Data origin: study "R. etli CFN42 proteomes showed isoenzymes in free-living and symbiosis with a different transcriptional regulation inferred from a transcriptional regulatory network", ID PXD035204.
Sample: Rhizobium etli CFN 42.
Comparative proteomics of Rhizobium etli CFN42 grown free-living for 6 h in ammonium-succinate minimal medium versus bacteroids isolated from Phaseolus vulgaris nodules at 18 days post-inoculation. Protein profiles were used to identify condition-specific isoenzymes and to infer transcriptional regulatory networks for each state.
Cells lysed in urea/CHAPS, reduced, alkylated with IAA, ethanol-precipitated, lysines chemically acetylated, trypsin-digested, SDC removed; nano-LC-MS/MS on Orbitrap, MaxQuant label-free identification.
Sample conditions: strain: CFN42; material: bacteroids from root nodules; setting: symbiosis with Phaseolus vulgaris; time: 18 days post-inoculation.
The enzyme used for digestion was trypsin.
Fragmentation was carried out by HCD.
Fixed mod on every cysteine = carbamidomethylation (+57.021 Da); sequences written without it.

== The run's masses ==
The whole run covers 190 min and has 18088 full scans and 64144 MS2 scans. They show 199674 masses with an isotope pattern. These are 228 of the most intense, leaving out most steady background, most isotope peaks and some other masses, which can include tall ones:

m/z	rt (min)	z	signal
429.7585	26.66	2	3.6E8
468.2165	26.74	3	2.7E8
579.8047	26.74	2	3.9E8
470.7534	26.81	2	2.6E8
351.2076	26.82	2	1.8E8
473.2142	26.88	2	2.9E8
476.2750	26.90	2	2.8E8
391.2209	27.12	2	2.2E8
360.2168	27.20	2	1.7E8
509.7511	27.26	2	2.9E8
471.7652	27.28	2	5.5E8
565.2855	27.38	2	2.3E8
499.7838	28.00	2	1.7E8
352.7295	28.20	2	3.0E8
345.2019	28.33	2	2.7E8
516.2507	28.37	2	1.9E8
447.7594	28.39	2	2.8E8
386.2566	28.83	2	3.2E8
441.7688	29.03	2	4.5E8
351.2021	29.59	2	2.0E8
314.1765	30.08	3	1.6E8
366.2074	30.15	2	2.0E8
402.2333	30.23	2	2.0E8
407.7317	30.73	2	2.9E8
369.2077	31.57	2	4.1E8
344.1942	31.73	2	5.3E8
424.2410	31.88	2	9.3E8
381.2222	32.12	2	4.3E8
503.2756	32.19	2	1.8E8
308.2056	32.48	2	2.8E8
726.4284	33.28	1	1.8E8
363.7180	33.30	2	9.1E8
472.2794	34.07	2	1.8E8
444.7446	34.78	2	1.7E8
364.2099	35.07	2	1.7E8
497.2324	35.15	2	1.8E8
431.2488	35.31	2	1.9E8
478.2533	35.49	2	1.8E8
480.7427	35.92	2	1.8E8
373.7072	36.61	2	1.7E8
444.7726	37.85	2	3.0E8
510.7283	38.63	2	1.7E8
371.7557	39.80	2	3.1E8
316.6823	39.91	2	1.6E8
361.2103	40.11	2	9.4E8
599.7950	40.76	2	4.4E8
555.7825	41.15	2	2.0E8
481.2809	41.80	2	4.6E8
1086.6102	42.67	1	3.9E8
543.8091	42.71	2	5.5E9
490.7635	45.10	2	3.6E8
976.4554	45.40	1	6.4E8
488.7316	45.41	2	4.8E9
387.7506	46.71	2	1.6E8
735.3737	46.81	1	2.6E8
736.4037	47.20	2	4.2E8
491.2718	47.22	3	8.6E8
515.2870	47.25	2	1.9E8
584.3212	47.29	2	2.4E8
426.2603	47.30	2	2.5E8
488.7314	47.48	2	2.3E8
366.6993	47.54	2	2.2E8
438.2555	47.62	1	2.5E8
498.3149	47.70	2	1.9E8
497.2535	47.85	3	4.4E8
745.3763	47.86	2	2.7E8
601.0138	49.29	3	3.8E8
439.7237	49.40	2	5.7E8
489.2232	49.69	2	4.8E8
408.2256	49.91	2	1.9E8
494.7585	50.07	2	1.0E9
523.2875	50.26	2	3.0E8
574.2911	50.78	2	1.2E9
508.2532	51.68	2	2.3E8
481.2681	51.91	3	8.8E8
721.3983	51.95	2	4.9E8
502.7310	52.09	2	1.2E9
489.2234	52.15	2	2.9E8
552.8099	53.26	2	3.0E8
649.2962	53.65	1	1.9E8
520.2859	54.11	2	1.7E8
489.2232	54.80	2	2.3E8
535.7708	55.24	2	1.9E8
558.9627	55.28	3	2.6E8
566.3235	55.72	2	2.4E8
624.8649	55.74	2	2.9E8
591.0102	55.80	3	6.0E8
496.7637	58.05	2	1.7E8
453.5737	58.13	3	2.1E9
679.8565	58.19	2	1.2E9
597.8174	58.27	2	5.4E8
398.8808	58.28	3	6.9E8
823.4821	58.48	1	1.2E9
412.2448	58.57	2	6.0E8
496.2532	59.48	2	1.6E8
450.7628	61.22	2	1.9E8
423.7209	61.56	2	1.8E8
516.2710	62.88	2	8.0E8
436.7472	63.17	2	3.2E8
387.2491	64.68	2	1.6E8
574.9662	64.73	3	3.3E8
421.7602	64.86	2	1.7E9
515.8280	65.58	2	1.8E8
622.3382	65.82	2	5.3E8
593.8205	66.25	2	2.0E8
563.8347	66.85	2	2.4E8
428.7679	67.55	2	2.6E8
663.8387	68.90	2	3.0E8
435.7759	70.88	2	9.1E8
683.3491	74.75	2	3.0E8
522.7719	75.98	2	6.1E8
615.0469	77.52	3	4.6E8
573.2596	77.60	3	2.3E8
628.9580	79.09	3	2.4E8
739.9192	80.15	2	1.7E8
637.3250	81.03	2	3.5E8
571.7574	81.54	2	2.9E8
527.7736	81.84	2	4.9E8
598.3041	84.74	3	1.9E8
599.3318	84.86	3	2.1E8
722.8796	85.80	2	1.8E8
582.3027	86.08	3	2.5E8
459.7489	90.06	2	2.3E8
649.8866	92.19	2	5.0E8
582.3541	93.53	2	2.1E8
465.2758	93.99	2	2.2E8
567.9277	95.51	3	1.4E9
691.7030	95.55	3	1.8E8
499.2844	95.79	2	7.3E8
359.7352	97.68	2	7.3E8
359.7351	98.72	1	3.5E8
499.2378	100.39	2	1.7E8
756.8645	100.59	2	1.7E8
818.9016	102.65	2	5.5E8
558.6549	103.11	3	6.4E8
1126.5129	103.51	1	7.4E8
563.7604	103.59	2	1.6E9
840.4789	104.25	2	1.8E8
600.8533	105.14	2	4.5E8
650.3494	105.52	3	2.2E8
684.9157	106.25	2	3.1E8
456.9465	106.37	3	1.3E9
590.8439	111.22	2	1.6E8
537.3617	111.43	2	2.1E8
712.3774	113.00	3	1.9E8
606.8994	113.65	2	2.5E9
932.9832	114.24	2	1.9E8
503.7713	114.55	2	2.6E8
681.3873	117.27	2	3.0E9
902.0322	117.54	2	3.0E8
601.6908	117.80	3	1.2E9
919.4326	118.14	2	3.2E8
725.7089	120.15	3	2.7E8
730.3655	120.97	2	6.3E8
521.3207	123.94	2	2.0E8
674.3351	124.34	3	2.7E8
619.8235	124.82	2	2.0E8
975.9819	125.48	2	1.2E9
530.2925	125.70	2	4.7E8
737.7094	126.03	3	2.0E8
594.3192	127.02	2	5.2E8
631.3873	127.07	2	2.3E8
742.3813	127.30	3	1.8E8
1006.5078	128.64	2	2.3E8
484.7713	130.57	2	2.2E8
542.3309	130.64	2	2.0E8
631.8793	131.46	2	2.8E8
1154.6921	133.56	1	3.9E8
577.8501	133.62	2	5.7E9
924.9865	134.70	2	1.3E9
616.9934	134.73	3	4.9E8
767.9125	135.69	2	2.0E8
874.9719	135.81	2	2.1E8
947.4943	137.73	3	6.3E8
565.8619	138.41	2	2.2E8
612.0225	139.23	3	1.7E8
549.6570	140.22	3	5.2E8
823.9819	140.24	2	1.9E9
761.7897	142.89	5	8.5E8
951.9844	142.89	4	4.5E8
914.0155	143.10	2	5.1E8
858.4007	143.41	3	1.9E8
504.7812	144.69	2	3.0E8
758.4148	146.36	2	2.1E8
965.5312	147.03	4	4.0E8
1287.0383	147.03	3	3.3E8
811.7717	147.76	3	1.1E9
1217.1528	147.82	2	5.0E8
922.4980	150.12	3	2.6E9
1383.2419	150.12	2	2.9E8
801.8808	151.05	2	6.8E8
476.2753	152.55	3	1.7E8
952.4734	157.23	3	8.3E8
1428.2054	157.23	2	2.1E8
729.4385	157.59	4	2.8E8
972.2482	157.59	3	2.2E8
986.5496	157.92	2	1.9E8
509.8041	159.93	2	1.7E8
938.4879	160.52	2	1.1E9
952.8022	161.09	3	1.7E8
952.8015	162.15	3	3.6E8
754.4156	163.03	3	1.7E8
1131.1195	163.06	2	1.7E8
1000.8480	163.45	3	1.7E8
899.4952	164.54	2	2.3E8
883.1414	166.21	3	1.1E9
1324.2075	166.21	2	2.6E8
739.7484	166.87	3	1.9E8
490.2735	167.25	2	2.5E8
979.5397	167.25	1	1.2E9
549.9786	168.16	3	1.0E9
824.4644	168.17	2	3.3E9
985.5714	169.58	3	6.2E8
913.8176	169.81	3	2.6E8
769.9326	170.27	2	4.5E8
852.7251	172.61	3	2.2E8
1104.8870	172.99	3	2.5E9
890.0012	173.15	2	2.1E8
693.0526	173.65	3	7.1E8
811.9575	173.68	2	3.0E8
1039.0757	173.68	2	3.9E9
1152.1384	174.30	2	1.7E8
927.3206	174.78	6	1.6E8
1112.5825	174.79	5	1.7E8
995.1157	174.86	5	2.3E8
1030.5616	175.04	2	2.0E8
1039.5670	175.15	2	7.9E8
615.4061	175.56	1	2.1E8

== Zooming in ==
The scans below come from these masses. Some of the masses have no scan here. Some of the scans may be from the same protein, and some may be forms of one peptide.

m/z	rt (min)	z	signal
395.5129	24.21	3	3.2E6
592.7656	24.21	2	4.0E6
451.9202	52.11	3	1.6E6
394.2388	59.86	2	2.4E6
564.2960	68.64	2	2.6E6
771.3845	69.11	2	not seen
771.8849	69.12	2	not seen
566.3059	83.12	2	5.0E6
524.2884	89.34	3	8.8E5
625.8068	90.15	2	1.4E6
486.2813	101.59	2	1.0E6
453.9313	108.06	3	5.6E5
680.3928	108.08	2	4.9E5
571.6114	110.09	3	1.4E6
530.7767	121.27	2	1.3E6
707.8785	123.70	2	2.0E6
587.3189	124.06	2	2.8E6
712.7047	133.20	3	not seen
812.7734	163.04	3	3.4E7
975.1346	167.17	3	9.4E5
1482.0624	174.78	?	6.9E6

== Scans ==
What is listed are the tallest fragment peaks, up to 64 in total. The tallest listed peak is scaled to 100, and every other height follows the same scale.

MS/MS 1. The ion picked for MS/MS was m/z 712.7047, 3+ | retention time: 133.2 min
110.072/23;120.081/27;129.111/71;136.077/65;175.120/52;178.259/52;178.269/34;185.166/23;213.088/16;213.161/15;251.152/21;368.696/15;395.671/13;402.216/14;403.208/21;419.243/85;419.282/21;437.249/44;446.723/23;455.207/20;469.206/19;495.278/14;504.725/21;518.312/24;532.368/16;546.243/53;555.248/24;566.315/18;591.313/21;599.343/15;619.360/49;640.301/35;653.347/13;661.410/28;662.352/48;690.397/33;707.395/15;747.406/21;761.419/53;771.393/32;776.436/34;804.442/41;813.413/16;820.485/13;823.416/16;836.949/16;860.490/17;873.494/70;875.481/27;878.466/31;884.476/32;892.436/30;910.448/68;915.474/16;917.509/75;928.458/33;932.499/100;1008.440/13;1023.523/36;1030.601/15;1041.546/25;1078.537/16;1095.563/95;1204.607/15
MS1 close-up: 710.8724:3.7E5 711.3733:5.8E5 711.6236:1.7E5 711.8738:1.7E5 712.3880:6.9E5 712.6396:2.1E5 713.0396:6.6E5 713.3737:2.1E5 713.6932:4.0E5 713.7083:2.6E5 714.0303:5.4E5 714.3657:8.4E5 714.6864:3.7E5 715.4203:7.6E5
Putative IDs:
* HLMLASTSSIYGANATVPFR | secure, 99%
Peak labels: {"imm. H": 110.072, "imm. F": 120.081, "imm. Y": 136.077, "y1": 175.120, "b2": 251.152, "b7-H2O 2+": 368.696, "y3-NH3": 402.216, "y3": 419.243, "b4": 495.278, "y4": 518.312, "b5": 566.315, "y5": 619.360, "b6": 653.347, "y6": 690.397, "y7": 804.442, "b8-H2O": 823.416, "y8": 875.481, "b9-H2O": 910.448, "y9-NH3": 915.474, "b9": 928.458, "y9": 932.499, "b10": 1041.546, "y10-NH3": 1078.537, "y10": 1095.563, "b11": 1204.607}

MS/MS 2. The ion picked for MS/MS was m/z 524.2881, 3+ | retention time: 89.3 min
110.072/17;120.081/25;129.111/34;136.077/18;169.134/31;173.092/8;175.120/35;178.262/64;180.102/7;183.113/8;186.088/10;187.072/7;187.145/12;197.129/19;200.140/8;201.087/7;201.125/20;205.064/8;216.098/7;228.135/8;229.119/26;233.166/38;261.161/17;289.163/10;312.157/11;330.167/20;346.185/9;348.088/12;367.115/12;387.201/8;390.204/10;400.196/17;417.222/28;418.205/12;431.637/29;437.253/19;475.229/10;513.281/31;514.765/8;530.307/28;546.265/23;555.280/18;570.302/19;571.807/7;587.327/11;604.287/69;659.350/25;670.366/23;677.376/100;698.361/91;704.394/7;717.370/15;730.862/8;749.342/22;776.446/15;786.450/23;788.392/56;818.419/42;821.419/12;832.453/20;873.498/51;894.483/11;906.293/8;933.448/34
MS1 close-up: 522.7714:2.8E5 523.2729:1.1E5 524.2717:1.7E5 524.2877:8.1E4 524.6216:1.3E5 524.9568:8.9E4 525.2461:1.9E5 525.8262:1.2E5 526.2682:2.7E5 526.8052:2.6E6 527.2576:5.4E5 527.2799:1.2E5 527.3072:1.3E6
Putative IDs:
* RDGALGQPVFINAGR | secure, 99%
Peak labels: {"imm. F": 120.081, "y1": 175.120, "b4": 400.196, "y4": 417.222, "y8 2+": 437.253, "b5": 513.281, "y5": 530.307, "b6": 570.302, "b13 2+": 670.366, "y6": 677.376, "b7": 698.361, "y7": 776.446, "y8": 873.498, "b9": 894.483}

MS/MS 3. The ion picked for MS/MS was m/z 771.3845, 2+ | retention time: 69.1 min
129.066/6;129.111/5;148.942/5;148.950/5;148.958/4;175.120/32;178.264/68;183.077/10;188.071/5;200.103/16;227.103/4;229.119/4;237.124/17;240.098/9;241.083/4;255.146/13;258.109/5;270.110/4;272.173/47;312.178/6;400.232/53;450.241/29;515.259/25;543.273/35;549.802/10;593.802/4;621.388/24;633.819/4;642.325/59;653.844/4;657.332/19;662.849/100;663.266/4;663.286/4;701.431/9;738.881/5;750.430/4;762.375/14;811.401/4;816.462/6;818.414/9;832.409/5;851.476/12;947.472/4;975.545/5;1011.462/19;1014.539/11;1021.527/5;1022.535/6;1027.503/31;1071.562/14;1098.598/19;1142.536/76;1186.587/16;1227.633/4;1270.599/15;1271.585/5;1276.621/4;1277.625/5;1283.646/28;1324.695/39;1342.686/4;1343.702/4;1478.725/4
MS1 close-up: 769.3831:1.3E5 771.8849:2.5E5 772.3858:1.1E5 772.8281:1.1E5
Putative IDs:
* VEIDADRIDDQPR | probable, 95%
Peak labels: {"y1": 175.120, "b2": 229.119, "y2-NH3": 255.146, "y2": 272.173, "y3": 400.232, "y7 2+": 450.241, "y4": 515.259, "y9 2+": 543.273, "y11 2+": 657.332, "precursor-H2O 2+": 762.375, "b9": 1027.503, "b10": 1142.536, "b11": 1270.599}

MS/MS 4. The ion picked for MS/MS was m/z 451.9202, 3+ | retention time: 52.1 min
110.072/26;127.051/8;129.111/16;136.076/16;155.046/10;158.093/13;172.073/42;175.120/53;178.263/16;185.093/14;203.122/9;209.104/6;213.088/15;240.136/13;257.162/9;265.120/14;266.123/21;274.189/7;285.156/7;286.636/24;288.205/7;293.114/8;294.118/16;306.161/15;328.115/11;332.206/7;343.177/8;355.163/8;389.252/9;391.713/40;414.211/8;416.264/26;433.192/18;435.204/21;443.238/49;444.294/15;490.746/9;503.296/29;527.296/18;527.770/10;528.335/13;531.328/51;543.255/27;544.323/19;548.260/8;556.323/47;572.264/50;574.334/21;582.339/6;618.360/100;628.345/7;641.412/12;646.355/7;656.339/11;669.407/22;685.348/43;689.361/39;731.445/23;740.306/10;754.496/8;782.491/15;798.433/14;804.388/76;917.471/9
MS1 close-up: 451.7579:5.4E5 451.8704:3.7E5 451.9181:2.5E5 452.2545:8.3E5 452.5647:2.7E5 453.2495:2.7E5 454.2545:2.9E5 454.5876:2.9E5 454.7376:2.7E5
Putative IDs:
* RGTQILLHEMR | secure, 99%
Peak labels: {"imm. H": 110.072, "b3 2+": 158.093, "y1": 175.120, "y4 2+": 286.636, "y2": 306.161, "y5 2+": 343.177, "y3": 435.204, "b4": 443.238, "b5": 556.323, "y4": 572.264, "a6": 641.412, "b6": 669.407, "y5": 685.348, "a7": 754.496, "b7": 782.491, "y6": 798.433}
Likely co-fragmented peptide: GNISSGLVR (2+, m/z 451.76): b2 172.073, y2 274.189, b3 285.156, y4 444.294, y5 531.328, y6 618.360, y7 731.445

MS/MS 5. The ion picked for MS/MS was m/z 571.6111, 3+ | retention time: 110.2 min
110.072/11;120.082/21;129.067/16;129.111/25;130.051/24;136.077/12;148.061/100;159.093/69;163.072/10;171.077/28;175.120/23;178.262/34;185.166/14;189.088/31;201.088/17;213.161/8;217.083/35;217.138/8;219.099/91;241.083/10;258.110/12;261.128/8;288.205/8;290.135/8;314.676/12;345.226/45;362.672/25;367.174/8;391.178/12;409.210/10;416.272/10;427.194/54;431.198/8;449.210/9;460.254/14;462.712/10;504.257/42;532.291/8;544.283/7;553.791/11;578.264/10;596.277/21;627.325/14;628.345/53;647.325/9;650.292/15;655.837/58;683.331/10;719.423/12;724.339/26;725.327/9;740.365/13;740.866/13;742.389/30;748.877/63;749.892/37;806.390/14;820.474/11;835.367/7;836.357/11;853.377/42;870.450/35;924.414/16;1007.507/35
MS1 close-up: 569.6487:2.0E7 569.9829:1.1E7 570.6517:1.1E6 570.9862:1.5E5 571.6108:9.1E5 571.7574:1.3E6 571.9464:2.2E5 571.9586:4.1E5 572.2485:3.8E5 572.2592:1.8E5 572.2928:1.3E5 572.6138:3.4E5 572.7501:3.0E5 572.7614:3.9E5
Putative IDs:
* TDWGFVHQNPADGLR | secure, 99%
Peak labels: {"imm. H": 110.072, "imm. F": 120.082, "imm. W": 159.093, "y1": 175.120, "a2": 189.088, "b2": 217.083, "y2": 288.205, "y6 2+": 314.676, "y3": 345.226, "int(WGF)": 391.178, "y4": 460.254, "y9 2+": 504.257, "y10 2+": 553.791, "y11 2+": 627.325, "y6": 628.345, "y12-NH3 2+": 647.325, "y12 2+": 655.837, "y13-NH3 2+": 740.365, "y13-NH3 2+ isotope": 740.866, "y7": 742.389, "y13 2+": 748.877, "y14 2+": 806.390, "y8": 870.450, "y9": 1007.507}

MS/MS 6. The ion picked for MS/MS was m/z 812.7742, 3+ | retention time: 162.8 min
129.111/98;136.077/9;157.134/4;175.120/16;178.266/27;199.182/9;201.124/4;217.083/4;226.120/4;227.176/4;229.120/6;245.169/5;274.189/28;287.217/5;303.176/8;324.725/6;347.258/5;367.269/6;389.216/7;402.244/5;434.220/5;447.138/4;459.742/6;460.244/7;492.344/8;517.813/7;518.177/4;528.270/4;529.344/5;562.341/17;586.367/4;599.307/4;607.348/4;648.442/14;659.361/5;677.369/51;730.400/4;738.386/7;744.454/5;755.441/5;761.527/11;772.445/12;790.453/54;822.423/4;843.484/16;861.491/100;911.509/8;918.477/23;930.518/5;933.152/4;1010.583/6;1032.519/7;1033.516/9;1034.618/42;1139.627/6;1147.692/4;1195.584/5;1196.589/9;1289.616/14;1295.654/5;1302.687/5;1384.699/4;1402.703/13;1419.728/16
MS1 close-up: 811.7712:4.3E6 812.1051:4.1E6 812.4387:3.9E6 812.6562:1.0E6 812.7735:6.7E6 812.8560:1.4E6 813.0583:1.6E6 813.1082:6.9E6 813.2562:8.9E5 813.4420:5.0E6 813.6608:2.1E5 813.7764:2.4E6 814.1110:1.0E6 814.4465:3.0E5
Putative IDs: no reliable match

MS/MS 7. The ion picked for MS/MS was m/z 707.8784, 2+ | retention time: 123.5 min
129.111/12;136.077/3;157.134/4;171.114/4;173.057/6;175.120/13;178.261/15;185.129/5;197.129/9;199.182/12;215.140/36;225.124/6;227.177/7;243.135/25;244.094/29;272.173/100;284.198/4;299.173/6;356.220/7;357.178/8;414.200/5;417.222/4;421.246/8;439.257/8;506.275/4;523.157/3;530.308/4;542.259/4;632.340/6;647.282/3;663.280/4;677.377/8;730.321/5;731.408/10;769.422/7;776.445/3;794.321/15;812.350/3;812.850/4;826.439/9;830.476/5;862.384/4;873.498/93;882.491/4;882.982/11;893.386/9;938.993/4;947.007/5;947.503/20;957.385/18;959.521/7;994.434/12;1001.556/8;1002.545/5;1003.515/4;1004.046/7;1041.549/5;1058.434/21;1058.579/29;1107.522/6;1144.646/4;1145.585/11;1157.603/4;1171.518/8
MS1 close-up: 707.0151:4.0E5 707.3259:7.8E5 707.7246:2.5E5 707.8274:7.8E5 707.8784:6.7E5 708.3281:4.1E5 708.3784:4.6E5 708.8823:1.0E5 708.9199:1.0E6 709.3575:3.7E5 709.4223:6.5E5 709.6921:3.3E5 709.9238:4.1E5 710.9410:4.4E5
Relative to scan 2, this peptide measures about 156.10 Da lighter. Recurring here: scan 2's y1, y4, y5, y6, y7 and y8. Moved by the same mass: scan 2's b4 to 244.094 (b3 here), b5 to 357.178 (b4 here), b6 to 414.200 (b5 here), b7 to 542.259 (b6 here).
Putative IDs:
* DGALGQPVFINAGR | secure, 99%
Peak labels: {"b2": 173.057, "y1": 175.120, "b3": 244.094, "int(LGQ)": 299.173, "b4": 357.178, "b5": 414.200, "y4": 417.222, "y5": 530.308, "b6": 542.259, "y6": 677.377, "y7": 776.445, "y8": 873.498, "y9": 1001.556, "y10-NH3": 1041.549, "y10": 1058.579}
Likely co-fragmented peptide: ELLTYM[Oxidation]MEDPR (2+, m/z 707.32): b2 243.135, y2 272.173, b3 356.220, y5 647.282, y6 794.321, y7 957.385, y8 1058.434, y9 1171.518

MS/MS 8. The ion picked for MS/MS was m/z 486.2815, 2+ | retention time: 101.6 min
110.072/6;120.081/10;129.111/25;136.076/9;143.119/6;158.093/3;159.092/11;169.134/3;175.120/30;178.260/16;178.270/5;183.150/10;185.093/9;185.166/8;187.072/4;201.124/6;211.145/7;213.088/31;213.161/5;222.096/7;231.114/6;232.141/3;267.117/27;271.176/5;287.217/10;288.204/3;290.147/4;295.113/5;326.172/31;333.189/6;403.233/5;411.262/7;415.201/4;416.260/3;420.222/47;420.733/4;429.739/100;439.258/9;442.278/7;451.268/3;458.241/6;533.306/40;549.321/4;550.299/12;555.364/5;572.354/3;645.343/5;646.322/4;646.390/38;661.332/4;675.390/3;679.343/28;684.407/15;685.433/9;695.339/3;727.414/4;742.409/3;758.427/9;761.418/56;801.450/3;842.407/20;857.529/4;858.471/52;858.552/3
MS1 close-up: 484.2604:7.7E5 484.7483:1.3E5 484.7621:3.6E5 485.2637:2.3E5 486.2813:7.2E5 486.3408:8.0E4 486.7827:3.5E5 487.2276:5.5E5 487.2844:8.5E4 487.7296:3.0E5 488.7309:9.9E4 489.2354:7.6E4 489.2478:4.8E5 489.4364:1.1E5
Putative IDs:
* IPDLLSTGR | secure, 99%
Peak labels: {"y1-NH3": 158.093, "y1": 175.120, "a2": 183.150, "int(PD-CO)": 185.093, "int(LS)": 201.124, "b2": 211.145, "int(PD)": 213.088, "y2": 232.141, "b3": 326.172, "y3": 333.189, "a4": 411.262, "y4": 420.222, "y8-H2O 2+": 420.733, "y8 2+": 429.739, "b4": 439.258, "y5": 533.306, "y6": 646.390, "y7": 761.418, "y8": 858.471}
Likely co-fragmented peptide: MYEFLDR (2+, m/z 487.23): y2 290.147, b2 295.113, y3 403.233, y4 550.299, y5 679.343, y6 842.407

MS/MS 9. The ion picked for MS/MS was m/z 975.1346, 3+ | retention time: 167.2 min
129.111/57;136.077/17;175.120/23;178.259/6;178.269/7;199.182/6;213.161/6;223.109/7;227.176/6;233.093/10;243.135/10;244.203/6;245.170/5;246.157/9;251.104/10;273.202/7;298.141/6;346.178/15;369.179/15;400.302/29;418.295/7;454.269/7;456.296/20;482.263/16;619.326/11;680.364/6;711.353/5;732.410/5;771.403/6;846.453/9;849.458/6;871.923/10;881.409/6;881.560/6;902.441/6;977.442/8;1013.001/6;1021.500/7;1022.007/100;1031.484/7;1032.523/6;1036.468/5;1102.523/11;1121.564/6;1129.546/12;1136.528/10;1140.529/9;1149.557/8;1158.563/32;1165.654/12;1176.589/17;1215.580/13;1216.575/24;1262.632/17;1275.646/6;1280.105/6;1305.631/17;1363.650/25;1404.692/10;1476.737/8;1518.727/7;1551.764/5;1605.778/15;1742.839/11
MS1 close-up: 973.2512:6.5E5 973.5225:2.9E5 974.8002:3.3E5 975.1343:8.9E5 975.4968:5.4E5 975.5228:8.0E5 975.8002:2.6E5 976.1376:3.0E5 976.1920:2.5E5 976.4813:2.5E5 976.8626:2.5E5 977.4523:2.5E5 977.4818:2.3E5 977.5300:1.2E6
Putative IDs:
* YSLENPEAYIHSNVEGSWNIMEIAR selected as M+1 | uncertain, 50%
* YSLENPEAYLHSNVEGSWNIMEIAR selected as M+1 | uncertain, 50%
The sequence fits with Ile and with Leu.
Peak labels under the best match: {"imm. Y": 136.077, "y1": 175.120, "a2": 223.109, "b2-H2O": 233.093, "y2": 246.157, "b2": 251.104, "int(PEA)": 298.141, "b3-H2O": 346.178, "y5": 619.326, "int(PEAYIH)": 711.353, "y6": 732.410, "y7": 846.453, "y15 2+": 871.923, "y20-H2O 2+": 1149.557, "y20 2+": 1158.563, "y10": 1176.589, "y21 2+": 1215.580, "y22 2+": 1280.105, "y11": 1305.631, "y12": 1404.692, "y14": 1605.778, "y15": 1742.839}

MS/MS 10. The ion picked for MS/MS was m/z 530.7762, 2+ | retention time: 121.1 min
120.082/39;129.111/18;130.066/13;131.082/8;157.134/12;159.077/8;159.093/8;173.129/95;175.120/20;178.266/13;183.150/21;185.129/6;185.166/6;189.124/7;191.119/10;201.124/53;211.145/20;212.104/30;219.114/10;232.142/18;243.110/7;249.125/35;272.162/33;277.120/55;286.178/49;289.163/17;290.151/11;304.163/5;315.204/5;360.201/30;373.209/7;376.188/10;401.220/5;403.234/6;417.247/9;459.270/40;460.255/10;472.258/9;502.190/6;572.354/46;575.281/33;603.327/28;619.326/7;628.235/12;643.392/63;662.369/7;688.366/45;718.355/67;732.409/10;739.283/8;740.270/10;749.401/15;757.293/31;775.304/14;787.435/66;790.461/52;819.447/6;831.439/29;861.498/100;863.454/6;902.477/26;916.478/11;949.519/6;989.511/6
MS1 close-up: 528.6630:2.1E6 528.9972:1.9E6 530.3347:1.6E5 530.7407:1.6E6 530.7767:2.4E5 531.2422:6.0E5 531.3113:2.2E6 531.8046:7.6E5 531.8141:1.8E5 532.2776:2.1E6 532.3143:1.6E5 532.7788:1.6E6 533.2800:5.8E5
Putative IDs:
* ASAIDWLER | secure, 99%
Peak labels: {"a2": 131.082, "b2": 159.077, "imm. W": 159.093, "y1": 175.120, "b3-H2O": 212.104, "y2": 304.163, "y3": 417.247, "y4": 603.327, "y5": 718.355, "y6": 831.439, "y7": 902.477, "y8": 989.511}
Likely co-fragmented peptide: SIAFALVAGGR (2+, m/z 531.31): b2 201.124, y2 232.142, b3 272.162, y3 289.163, y4 360.201, y5 459.270, y6 572.354, y7 643.392, y8 790.461, y9 861.498

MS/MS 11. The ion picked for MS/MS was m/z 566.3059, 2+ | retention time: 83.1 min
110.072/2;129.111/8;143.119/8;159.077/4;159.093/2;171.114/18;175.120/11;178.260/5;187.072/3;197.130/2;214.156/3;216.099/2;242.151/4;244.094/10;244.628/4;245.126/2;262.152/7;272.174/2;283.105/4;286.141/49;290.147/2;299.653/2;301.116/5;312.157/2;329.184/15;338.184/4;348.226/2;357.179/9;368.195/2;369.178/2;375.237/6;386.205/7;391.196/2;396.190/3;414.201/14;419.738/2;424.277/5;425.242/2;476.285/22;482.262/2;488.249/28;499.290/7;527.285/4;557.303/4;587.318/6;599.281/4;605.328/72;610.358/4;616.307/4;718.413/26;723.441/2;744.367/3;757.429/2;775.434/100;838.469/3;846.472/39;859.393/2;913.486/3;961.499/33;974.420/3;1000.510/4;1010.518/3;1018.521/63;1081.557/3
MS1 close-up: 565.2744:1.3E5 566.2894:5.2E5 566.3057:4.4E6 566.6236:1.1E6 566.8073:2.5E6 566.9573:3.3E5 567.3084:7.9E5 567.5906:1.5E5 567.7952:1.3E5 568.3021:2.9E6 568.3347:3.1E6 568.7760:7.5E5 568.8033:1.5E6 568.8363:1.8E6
Putative IDs:
* LGDAGIETLSR | secure, 99%
Peak labels: {"a2": 143.119, "int(DA-CO)": 159.077, "b2": 171.114, "y1": 175.120, "int(DA)": 187.072, "int(AGI)": 242.151, "int(GDA)": 244.094, "y2-NH3": 245.126, "y2": 262.152, "b3": 286.141, "int(GDAG)": 301.116, "a4": 329.184, "b4": 357.179, "y3": 375.237, "a5": 386.205, "b5-H2O": 396.190, "b5": 414.201, "y4": 476.285, "a6": 499.290, "b6": 527.285, "precursor-H2O 2+": 557.303, "y5-H2O": 587.318, "y5": 605.328, "y6": 718.413, "y7-H2O": 757.429, "y7": 775.434, "y8": 846.472, "y9": 961.499, "y10-H2O": 1000.510, "y10": 1018.521}

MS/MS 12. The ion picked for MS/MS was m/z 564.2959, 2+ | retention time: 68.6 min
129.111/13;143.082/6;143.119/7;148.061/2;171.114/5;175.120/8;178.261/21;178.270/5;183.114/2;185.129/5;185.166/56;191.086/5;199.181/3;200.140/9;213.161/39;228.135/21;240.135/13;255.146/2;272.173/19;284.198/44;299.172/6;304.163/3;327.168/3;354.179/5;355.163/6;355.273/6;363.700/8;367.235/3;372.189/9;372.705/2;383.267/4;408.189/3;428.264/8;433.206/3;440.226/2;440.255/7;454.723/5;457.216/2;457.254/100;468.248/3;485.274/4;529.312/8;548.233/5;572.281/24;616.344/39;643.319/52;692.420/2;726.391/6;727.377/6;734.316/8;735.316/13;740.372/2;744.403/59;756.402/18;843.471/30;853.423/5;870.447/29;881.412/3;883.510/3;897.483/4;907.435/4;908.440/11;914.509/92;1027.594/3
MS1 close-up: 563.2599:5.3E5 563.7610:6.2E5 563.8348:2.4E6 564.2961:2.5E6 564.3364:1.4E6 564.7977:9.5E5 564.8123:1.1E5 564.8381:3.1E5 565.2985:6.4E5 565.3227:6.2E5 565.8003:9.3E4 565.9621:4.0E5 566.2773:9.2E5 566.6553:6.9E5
Putative IDs:
* GSINLADPANR | secure, 99%
Peak labels: {"y1": 175.120, "b3-H2O": 240.135, "int(NLA)": 299.172, "b4-H2O": 354.179, "b4-NH3": 355.163, "b4": 372.189, "y4-NH3": 440.226, "y4": 457.254, "b5-NH3": 468.248, "b5": 485.274, "y5": 572.281, "y6": 643.319, "y7": 756.402, "y8-NH3": 853.423, "y8": 870.447}
Likely co-fragmented peptide: VIAVQSTGVPR (2+, m/z 563.83): b2 213.161, y2 272.173, b3 284.198, b4 383.267, y4 428.264, y5 529.312, y6 616.344, y7 744.403, y8 843.471, y9 914.509, y10 1027.594

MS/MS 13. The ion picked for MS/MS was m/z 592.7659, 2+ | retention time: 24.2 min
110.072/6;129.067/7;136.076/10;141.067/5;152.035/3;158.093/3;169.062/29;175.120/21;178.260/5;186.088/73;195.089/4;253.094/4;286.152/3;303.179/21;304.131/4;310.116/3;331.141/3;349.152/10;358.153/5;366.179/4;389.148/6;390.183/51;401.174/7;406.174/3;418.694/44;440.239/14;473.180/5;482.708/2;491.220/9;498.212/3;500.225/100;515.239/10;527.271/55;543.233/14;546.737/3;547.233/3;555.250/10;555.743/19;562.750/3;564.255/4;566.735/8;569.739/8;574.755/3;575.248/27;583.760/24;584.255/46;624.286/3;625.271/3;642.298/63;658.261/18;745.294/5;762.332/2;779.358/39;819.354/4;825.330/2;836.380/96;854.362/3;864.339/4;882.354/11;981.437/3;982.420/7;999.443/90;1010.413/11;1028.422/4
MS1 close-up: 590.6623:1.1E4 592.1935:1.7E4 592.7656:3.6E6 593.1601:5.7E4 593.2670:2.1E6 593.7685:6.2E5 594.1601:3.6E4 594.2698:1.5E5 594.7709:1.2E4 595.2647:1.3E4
Putative IDs:
* GQYGHDSHQR | secure, 99%
Peak labels: {"imm. H": 110.072, "imm. Y": 136.076, "a2": 158.093, "b2-NH3": 169.062, "y1": 175.120, "b2": 186.088, "int(GH)": 195.089, "int(HD)": 253.094, "y2-NH3": 286.152, "y2": 303.179, "int(GHD)": 310.116, "b3-H2O": 331.141, "b3": 349.152, "int(YGH)": 358.153, "b4-NH3": 389.148, "y6 2+": 390.183, "b4": 406.174, "y7 2+": 418.694, "y3": 440.239, "int(YGHD)": 473.180, "y8-H2O 2+": 491.220, "y8 2+": 500.225, "a5": 515.239, "y4": 527.271, "b5": 543.233, "y9-H2O 2+": 555.250, "y9-NH3 2+": 555.743, "y9 2+": 564.255, "precursor-H2O 2+": 583.760, "precursor-NH3 2+": 584.255, "y5-H2O": 624.286, "y5-NH3": 625.271, "y5": 642.298, "b6": 658.261, "b7": 745.294, "y6-NH3": 762.332, "y6": 779.358, "y7-NH3": 819.354, "y7": 836.380, "a8": 854.362, "b8-H2O": 864.339, "b8": 882.354, "y8-H2O": 981.437, "y8-NH3": 982.420, "y8": 999.443, "b9": 1010.413}

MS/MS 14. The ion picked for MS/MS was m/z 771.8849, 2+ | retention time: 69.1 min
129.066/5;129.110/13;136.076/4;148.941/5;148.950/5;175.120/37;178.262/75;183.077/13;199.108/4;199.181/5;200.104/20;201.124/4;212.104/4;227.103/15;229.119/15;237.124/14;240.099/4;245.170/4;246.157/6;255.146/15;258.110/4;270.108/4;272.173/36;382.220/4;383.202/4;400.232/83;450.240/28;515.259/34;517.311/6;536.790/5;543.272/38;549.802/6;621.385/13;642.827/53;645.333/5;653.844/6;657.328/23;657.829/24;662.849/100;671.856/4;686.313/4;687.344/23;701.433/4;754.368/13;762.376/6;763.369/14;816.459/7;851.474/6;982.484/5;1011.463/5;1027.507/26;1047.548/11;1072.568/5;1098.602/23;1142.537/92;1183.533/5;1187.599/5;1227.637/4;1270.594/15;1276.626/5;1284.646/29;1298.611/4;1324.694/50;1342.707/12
Putative IDs:
* VEIDADRIDDQPR selected as M+1 | secure, 99%
Peak labels: {"y1": 175.120, "a2": 201.124, "b2": 229.119, "y2-NH3": 255.146, "y2": 272.173, "y3-H2O": 382.220, "y3-NH3": 383.202, "y3": 400.232, "y7 2+": 450.240, "y4": 515.259, "y9 2+": 543.272, "y11 2+": 657.328, "y11 2+ isotope": 657.829, "precursor-H2O 2+": 762.376, "b9": 1027.507, "b10": 1142.537, "y10-NH3": 1183.533, "b11": 1270.594}

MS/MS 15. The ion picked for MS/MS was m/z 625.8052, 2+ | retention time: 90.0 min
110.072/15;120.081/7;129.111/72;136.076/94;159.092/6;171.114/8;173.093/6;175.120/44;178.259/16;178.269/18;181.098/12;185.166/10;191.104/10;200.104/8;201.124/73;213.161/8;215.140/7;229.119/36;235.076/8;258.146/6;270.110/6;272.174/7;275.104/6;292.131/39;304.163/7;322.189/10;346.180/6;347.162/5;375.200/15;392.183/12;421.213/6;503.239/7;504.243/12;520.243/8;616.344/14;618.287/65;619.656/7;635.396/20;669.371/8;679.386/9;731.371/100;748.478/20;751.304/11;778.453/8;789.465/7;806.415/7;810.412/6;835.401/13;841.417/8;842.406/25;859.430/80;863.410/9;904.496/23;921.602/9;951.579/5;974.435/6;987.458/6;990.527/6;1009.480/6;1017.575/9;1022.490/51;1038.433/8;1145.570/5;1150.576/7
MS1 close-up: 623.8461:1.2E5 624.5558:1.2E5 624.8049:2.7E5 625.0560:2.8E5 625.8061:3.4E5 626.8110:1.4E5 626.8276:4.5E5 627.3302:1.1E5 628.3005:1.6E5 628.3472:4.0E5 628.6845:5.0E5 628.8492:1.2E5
Putative IDs:
* DLYQLNEAER | secure, 99%
Peak labels: {"imm. Y": 136.076, "y1": 175.120, "a2": 201.124, "b2": 229.119, "int(YQ)": 292.131, "y2": 304.163, "y3": 375.200, "b3": 392.183, "y7-H2O 2+": 421.213, "y8-NH3 2+": 503.239, "y4": 504.243, "b4": 520.243, "y5": 618.287, "y6": 731.371, "y7-H2O": 841.417, "y7-NH3": 842.406, "y7": 859.430, "y8": 1022.490}

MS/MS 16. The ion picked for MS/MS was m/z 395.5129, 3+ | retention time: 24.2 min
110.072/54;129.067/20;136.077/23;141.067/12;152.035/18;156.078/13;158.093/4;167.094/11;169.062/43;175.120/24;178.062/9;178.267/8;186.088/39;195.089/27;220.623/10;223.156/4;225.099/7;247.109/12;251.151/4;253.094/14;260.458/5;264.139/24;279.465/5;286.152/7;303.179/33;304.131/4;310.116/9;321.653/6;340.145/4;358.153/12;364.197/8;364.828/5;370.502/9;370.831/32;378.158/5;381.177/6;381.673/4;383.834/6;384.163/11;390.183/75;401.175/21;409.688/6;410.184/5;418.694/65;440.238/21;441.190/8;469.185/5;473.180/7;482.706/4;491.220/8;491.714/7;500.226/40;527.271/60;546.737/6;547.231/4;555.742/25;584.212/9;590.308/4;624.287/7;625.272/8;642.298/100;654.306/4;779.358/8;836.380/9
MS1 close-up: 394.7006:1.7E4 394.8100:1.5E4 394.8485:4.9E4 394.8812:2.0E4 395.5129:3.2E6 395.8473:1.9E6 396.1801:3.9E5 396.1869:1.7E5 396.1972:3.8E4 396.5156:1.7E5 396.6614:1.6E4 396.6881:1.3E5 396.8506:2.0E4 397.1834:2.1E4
Same neutral mass as scan 13, in a different charge state and at about the same time. The peaks in common include scan 13's y3, y4, y5, y6, y6 2+, y7, y7 2+ and y8 2+.
Putative IDs:
* GQYGHDSHQR | secure, 99%
Peak labels: {"imm. H": 110.072, "imm. Y": 136.077, "a2": 158.093, "int(GH-CO)": 167.094, "b2-NH3": 169.062, "y1": 175.120, "b2": 186.088, "int(GH)": 195.089, "y3 2+": 220.623, "int(SH)": 225.099, "int(HD)": 253.094, "y4 2+": 264.139, "y7 3+": 279.465, "y2-NH3": 286.152, "y2": 303.179, "int(GHD)": 310.116, "y5 2+": 321.653, "int(YGH)": 358.153, "y6-H2O 2+": 381.177, "y6-NH3 2+": 381.673, "y6 2+": 390.183, "y7-H2O 2+": 409.688, "y7-NH3 2+": 410.184, "y7 2+": 418.694, "y3": 440.238, "int(YGHD)": 473.180, "y8-H2O 2+": 491.220, "y8-NH3 2+": 491.714, "y8 2+": 500.226, "y4": 527.271, "y9-NH3 2+": 555.742, "y5-H2O": 624.287, "y5-NH3": 625.272, "y5": 642.298, "y6": 779.358, "y7": 836.380}

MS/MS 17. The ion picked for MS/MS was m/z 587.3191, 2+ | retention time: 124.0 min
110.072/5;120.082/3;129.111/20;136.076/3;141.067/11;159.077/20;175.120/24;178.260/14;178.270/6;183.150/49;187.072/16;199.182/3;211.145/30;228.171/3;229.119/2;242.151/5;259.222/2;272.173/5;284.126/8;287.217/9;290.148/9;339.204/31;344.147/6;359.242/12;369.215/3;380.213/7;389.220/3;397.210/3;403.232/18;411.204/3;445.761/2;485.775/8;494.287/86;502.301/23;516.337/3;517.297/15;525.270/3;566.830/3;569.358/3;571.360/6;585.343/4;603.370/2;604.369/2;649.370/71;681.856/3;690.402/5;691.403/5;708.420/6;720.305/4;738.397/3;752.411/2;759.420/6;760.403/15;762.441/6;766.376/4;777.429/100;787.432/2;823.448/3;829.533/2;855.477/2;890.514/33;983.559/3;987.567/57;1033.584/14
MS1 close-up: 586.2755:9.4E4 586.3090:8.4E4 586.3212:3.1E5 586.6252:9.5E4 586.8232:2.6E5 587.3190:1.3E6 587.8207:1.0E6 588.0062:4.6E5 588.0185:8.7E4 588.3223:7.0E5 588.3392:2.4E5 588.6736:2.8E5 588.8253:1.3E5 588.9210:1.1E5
Putative IDs:
* GEPLQFVIDR | secure, 99%
Peak labels: {"imm. F": 120.082, "a2": 159.077, "y1": 175.120, "int(PL-CO)": 183.150, "b2": 187.072, "int(PL)": 211.145, "int(ID)": 229.119, "int(LQ)": 242.151, "b3": 284.126, "y2": 290.148, "int(PLQ)": 339.204, "a4": 369.215, "y6-H2O 2+": 380.213, "y6 2+": 389.220, "b4": 397.210, "y3": 403.232, "y7 2+": 445.761, "y8-NH3 2+": 485.775, "y8 2+": 494.287, "y4": 502.301, "b5": 525.270, "int(PLQFV)": 585.343, "y5": 649.370, "y6-H2O": 759.420, "y6-NH3": 760.403, "y6": 777.429, "y7": 890.514, "y8": 987.567}

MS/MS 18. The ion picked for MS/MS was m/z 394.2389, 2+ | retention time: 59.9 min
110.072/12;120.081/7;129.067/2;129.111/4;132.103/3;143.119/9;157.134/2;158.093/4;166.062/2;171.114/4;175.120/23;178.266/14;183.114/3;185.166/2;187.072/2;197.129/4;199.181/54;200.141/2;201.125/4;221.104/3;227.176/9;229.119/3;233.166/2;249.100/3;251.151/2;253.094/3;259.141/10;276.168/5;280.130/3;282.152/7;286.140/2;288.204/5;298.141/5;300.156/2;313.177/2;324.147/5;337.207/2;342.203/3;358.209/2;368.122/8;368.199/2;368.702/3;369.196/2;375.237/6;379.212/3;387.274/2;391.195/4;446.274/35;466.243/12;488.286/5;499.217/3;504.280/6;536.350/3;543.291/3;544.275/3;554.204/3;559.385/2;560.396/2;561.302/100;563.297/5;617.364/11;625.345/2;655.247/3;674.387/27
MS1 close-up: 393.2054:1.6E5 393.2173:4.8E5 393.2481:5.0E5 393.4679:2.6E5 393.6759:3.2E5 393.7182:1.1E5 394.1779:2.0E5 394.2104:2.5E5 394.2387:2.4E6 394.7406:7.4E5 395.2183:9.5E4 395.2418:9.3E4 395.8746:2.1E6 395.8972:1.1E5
Putative IDs:
* LLDAVTR | uncertain, 50%
* IIDAVTR | uncertain, 50%
The sequence fits with Ile and with Leu.
Peak labels under the best match: {"int(AV-CO)": 143.119, "y1-NH3": 158.093, "int(AV)": 171.114, "y1": 175.120, "int(VT-H2O)": 183.114, "int(DA)": 187.072, "a2": 199.181, "int(VT)": 201.125, "b2": 227.176, "int(LD)": 229.119, "y2-NH3": 259.141, "y2": 276.168, "int(DAV)": 286.140, "int(LDA)": 300.156, "b3": 342.203, "y3-NH3": 358.209, "y3": 375.237, "y4": 446.274, "y5-H2O": 543.291, "y5-NH3": 544.275, "y5": 561.302, "y6": 674.387}

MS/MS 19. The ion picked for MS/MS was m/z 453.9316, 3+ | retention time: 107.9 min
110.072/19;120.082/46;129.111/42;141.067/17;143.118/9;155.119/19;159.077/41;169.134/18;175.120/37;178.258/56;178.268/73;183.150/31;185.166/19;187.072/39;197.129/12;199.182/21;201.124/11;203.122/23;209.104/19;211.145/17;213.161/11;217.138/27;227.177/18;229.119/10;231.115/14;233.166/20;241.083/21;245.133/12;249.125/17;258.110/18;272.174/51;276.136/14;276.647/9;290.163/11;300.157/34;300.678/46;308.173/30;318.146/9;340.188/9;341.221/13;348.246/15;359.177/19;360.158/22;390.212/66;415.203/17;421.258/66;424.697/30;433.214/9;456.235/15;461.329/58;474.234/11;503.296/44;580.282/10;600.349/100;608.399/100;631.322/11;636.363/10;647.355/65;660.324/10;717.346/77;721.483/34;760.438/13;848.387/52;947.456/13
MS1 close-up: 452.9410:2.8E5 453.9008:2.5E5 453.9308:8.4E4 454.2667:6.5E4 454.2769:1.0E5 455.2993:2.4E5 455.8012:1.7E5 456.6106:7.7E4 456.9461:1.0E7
Putative IDs:
* HAVLPELPLASGR | secure, 99%
Peak labels: {"imm. H": 110.072, "y1": 175.120, "b2": 209.104, "b3-H2O": 290.163, "y6 2+": 300.678, "b3": 308.173, "int(LPE)": 340.188, "y4": 390.212, "b4": 421.258, "y5": 503.296, "y6": 600.349, "b6": 647.355, "b7": 760.438}

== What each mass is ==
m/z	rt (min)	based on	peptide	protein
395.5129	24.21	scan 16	GQYGHDSHQR	Probable hydroxyacid dehydrogenase protein (Q2KDT2)
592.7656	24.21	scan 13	GQYGHDSHQR	Probable hydroxyacid dehydrogenase protein (Q2KDT2)
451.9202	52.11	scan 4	RGTQILLHEMR	Hypothetical conserved protein (Q2KE49)
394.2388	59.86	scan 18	LLDAVTR (I or L uncertain)	ugpAch1
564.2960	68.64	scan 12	GSINLADPANR	Probable hydroxyacid dehydrogenase protein (Q2KDT2)
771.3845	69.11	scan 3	VEIDADRIDDQPR	Probable phosphonate ABC transporter, ATP-binding protein (Q2KDU8)
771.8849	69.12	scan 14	VEIDADRIDDQPR selected as M+1	Probable phosphonate ABC transporter, ATP-binding protein (Q2KDU8)
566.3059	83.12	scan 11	LGDAGIETLSR	lpsL
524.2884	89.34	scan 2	RDGALGQPVFINAGR	Probable hydroxyacid dehydrogenase protein (Q2KDT2)
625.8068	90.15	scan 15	DLYQLNEAER	Probable phosphonate ABC transporter, ATP-binding protein (Q2KDU8)
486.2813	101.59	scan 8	IPDLLSTGR	ugpAch1
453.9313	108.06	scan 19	HAVLPELPLASGR	Hypothetical conserved protein (Q2KE49)
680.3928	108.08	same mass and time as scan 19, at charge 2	HAVLPELPLASGR	Hypothetical conserved protein (Q2KE49)
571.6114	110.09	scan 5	TDWGFVHQNPADGLR	Probable phosphonate ABC transporter, ATP-binding protein (Q2KDU8)
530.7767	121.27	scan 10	ASAIDWLER	Probable phosphonate ABC transporter, ATP-binding protein (Q2KDU8)
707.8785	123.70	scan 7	DGALGQPVFINAGR	Probable hydroxyacid dehydrogenase protein (Q2KDT2)
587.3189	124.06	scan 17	GEPLQFVIDR	Probable hydroxyacid dehydrogenase protein (Q2KDT2)
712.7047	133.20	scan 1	HLMLASTSSIYGANATVPFR	lpsL
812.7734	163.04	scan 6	unknown	-
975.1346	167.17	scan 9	YSLENPEAYIHSNVEGSWNIMEIAR selected as M+1 (I or L uncertain)	lpsL
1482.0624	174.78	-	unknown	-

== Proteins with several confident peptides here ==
- Scans 1, 9 and 11: 3 peptides of UDP-glucuronic acid epimerase protein (lpsL, Q2K575). These scans cover residues 91-115, 121-140 and 242-252 of its 338 residues.
- Scans 2, 7, 12, 13, 16 and 17: 5 peptides of Probable hydroxyacid dehydrogenase protein (RHE_CH00179, Q2KDT2). These scans cover residues 30-40, 116-125, 220-234 and 306-315 of its 319 residues.
- Scans 3, 5, 10, 14 and 15: 4 peptides of Probable phosphonate ABC transporter, ATP-binding protein (RHE_CH00163, Q2KDU8). These scans cover residues 74-83, 89-103 and 129-150 of its 258 residues.
- Scans 4 and 19: 2 peptides of Hypothetical conserved protein (RHE_CH00054, Q2KE49). These scans cover residues 26-49 of its 164 residues.
- Scans 8 and 18: 2 peptides of sn-glycerol-3-phosphate transport system permease protein UgpA (ugpAch1, Q2K6L5). These scans cover residues 10-18 and 258-264 of its 321 residues.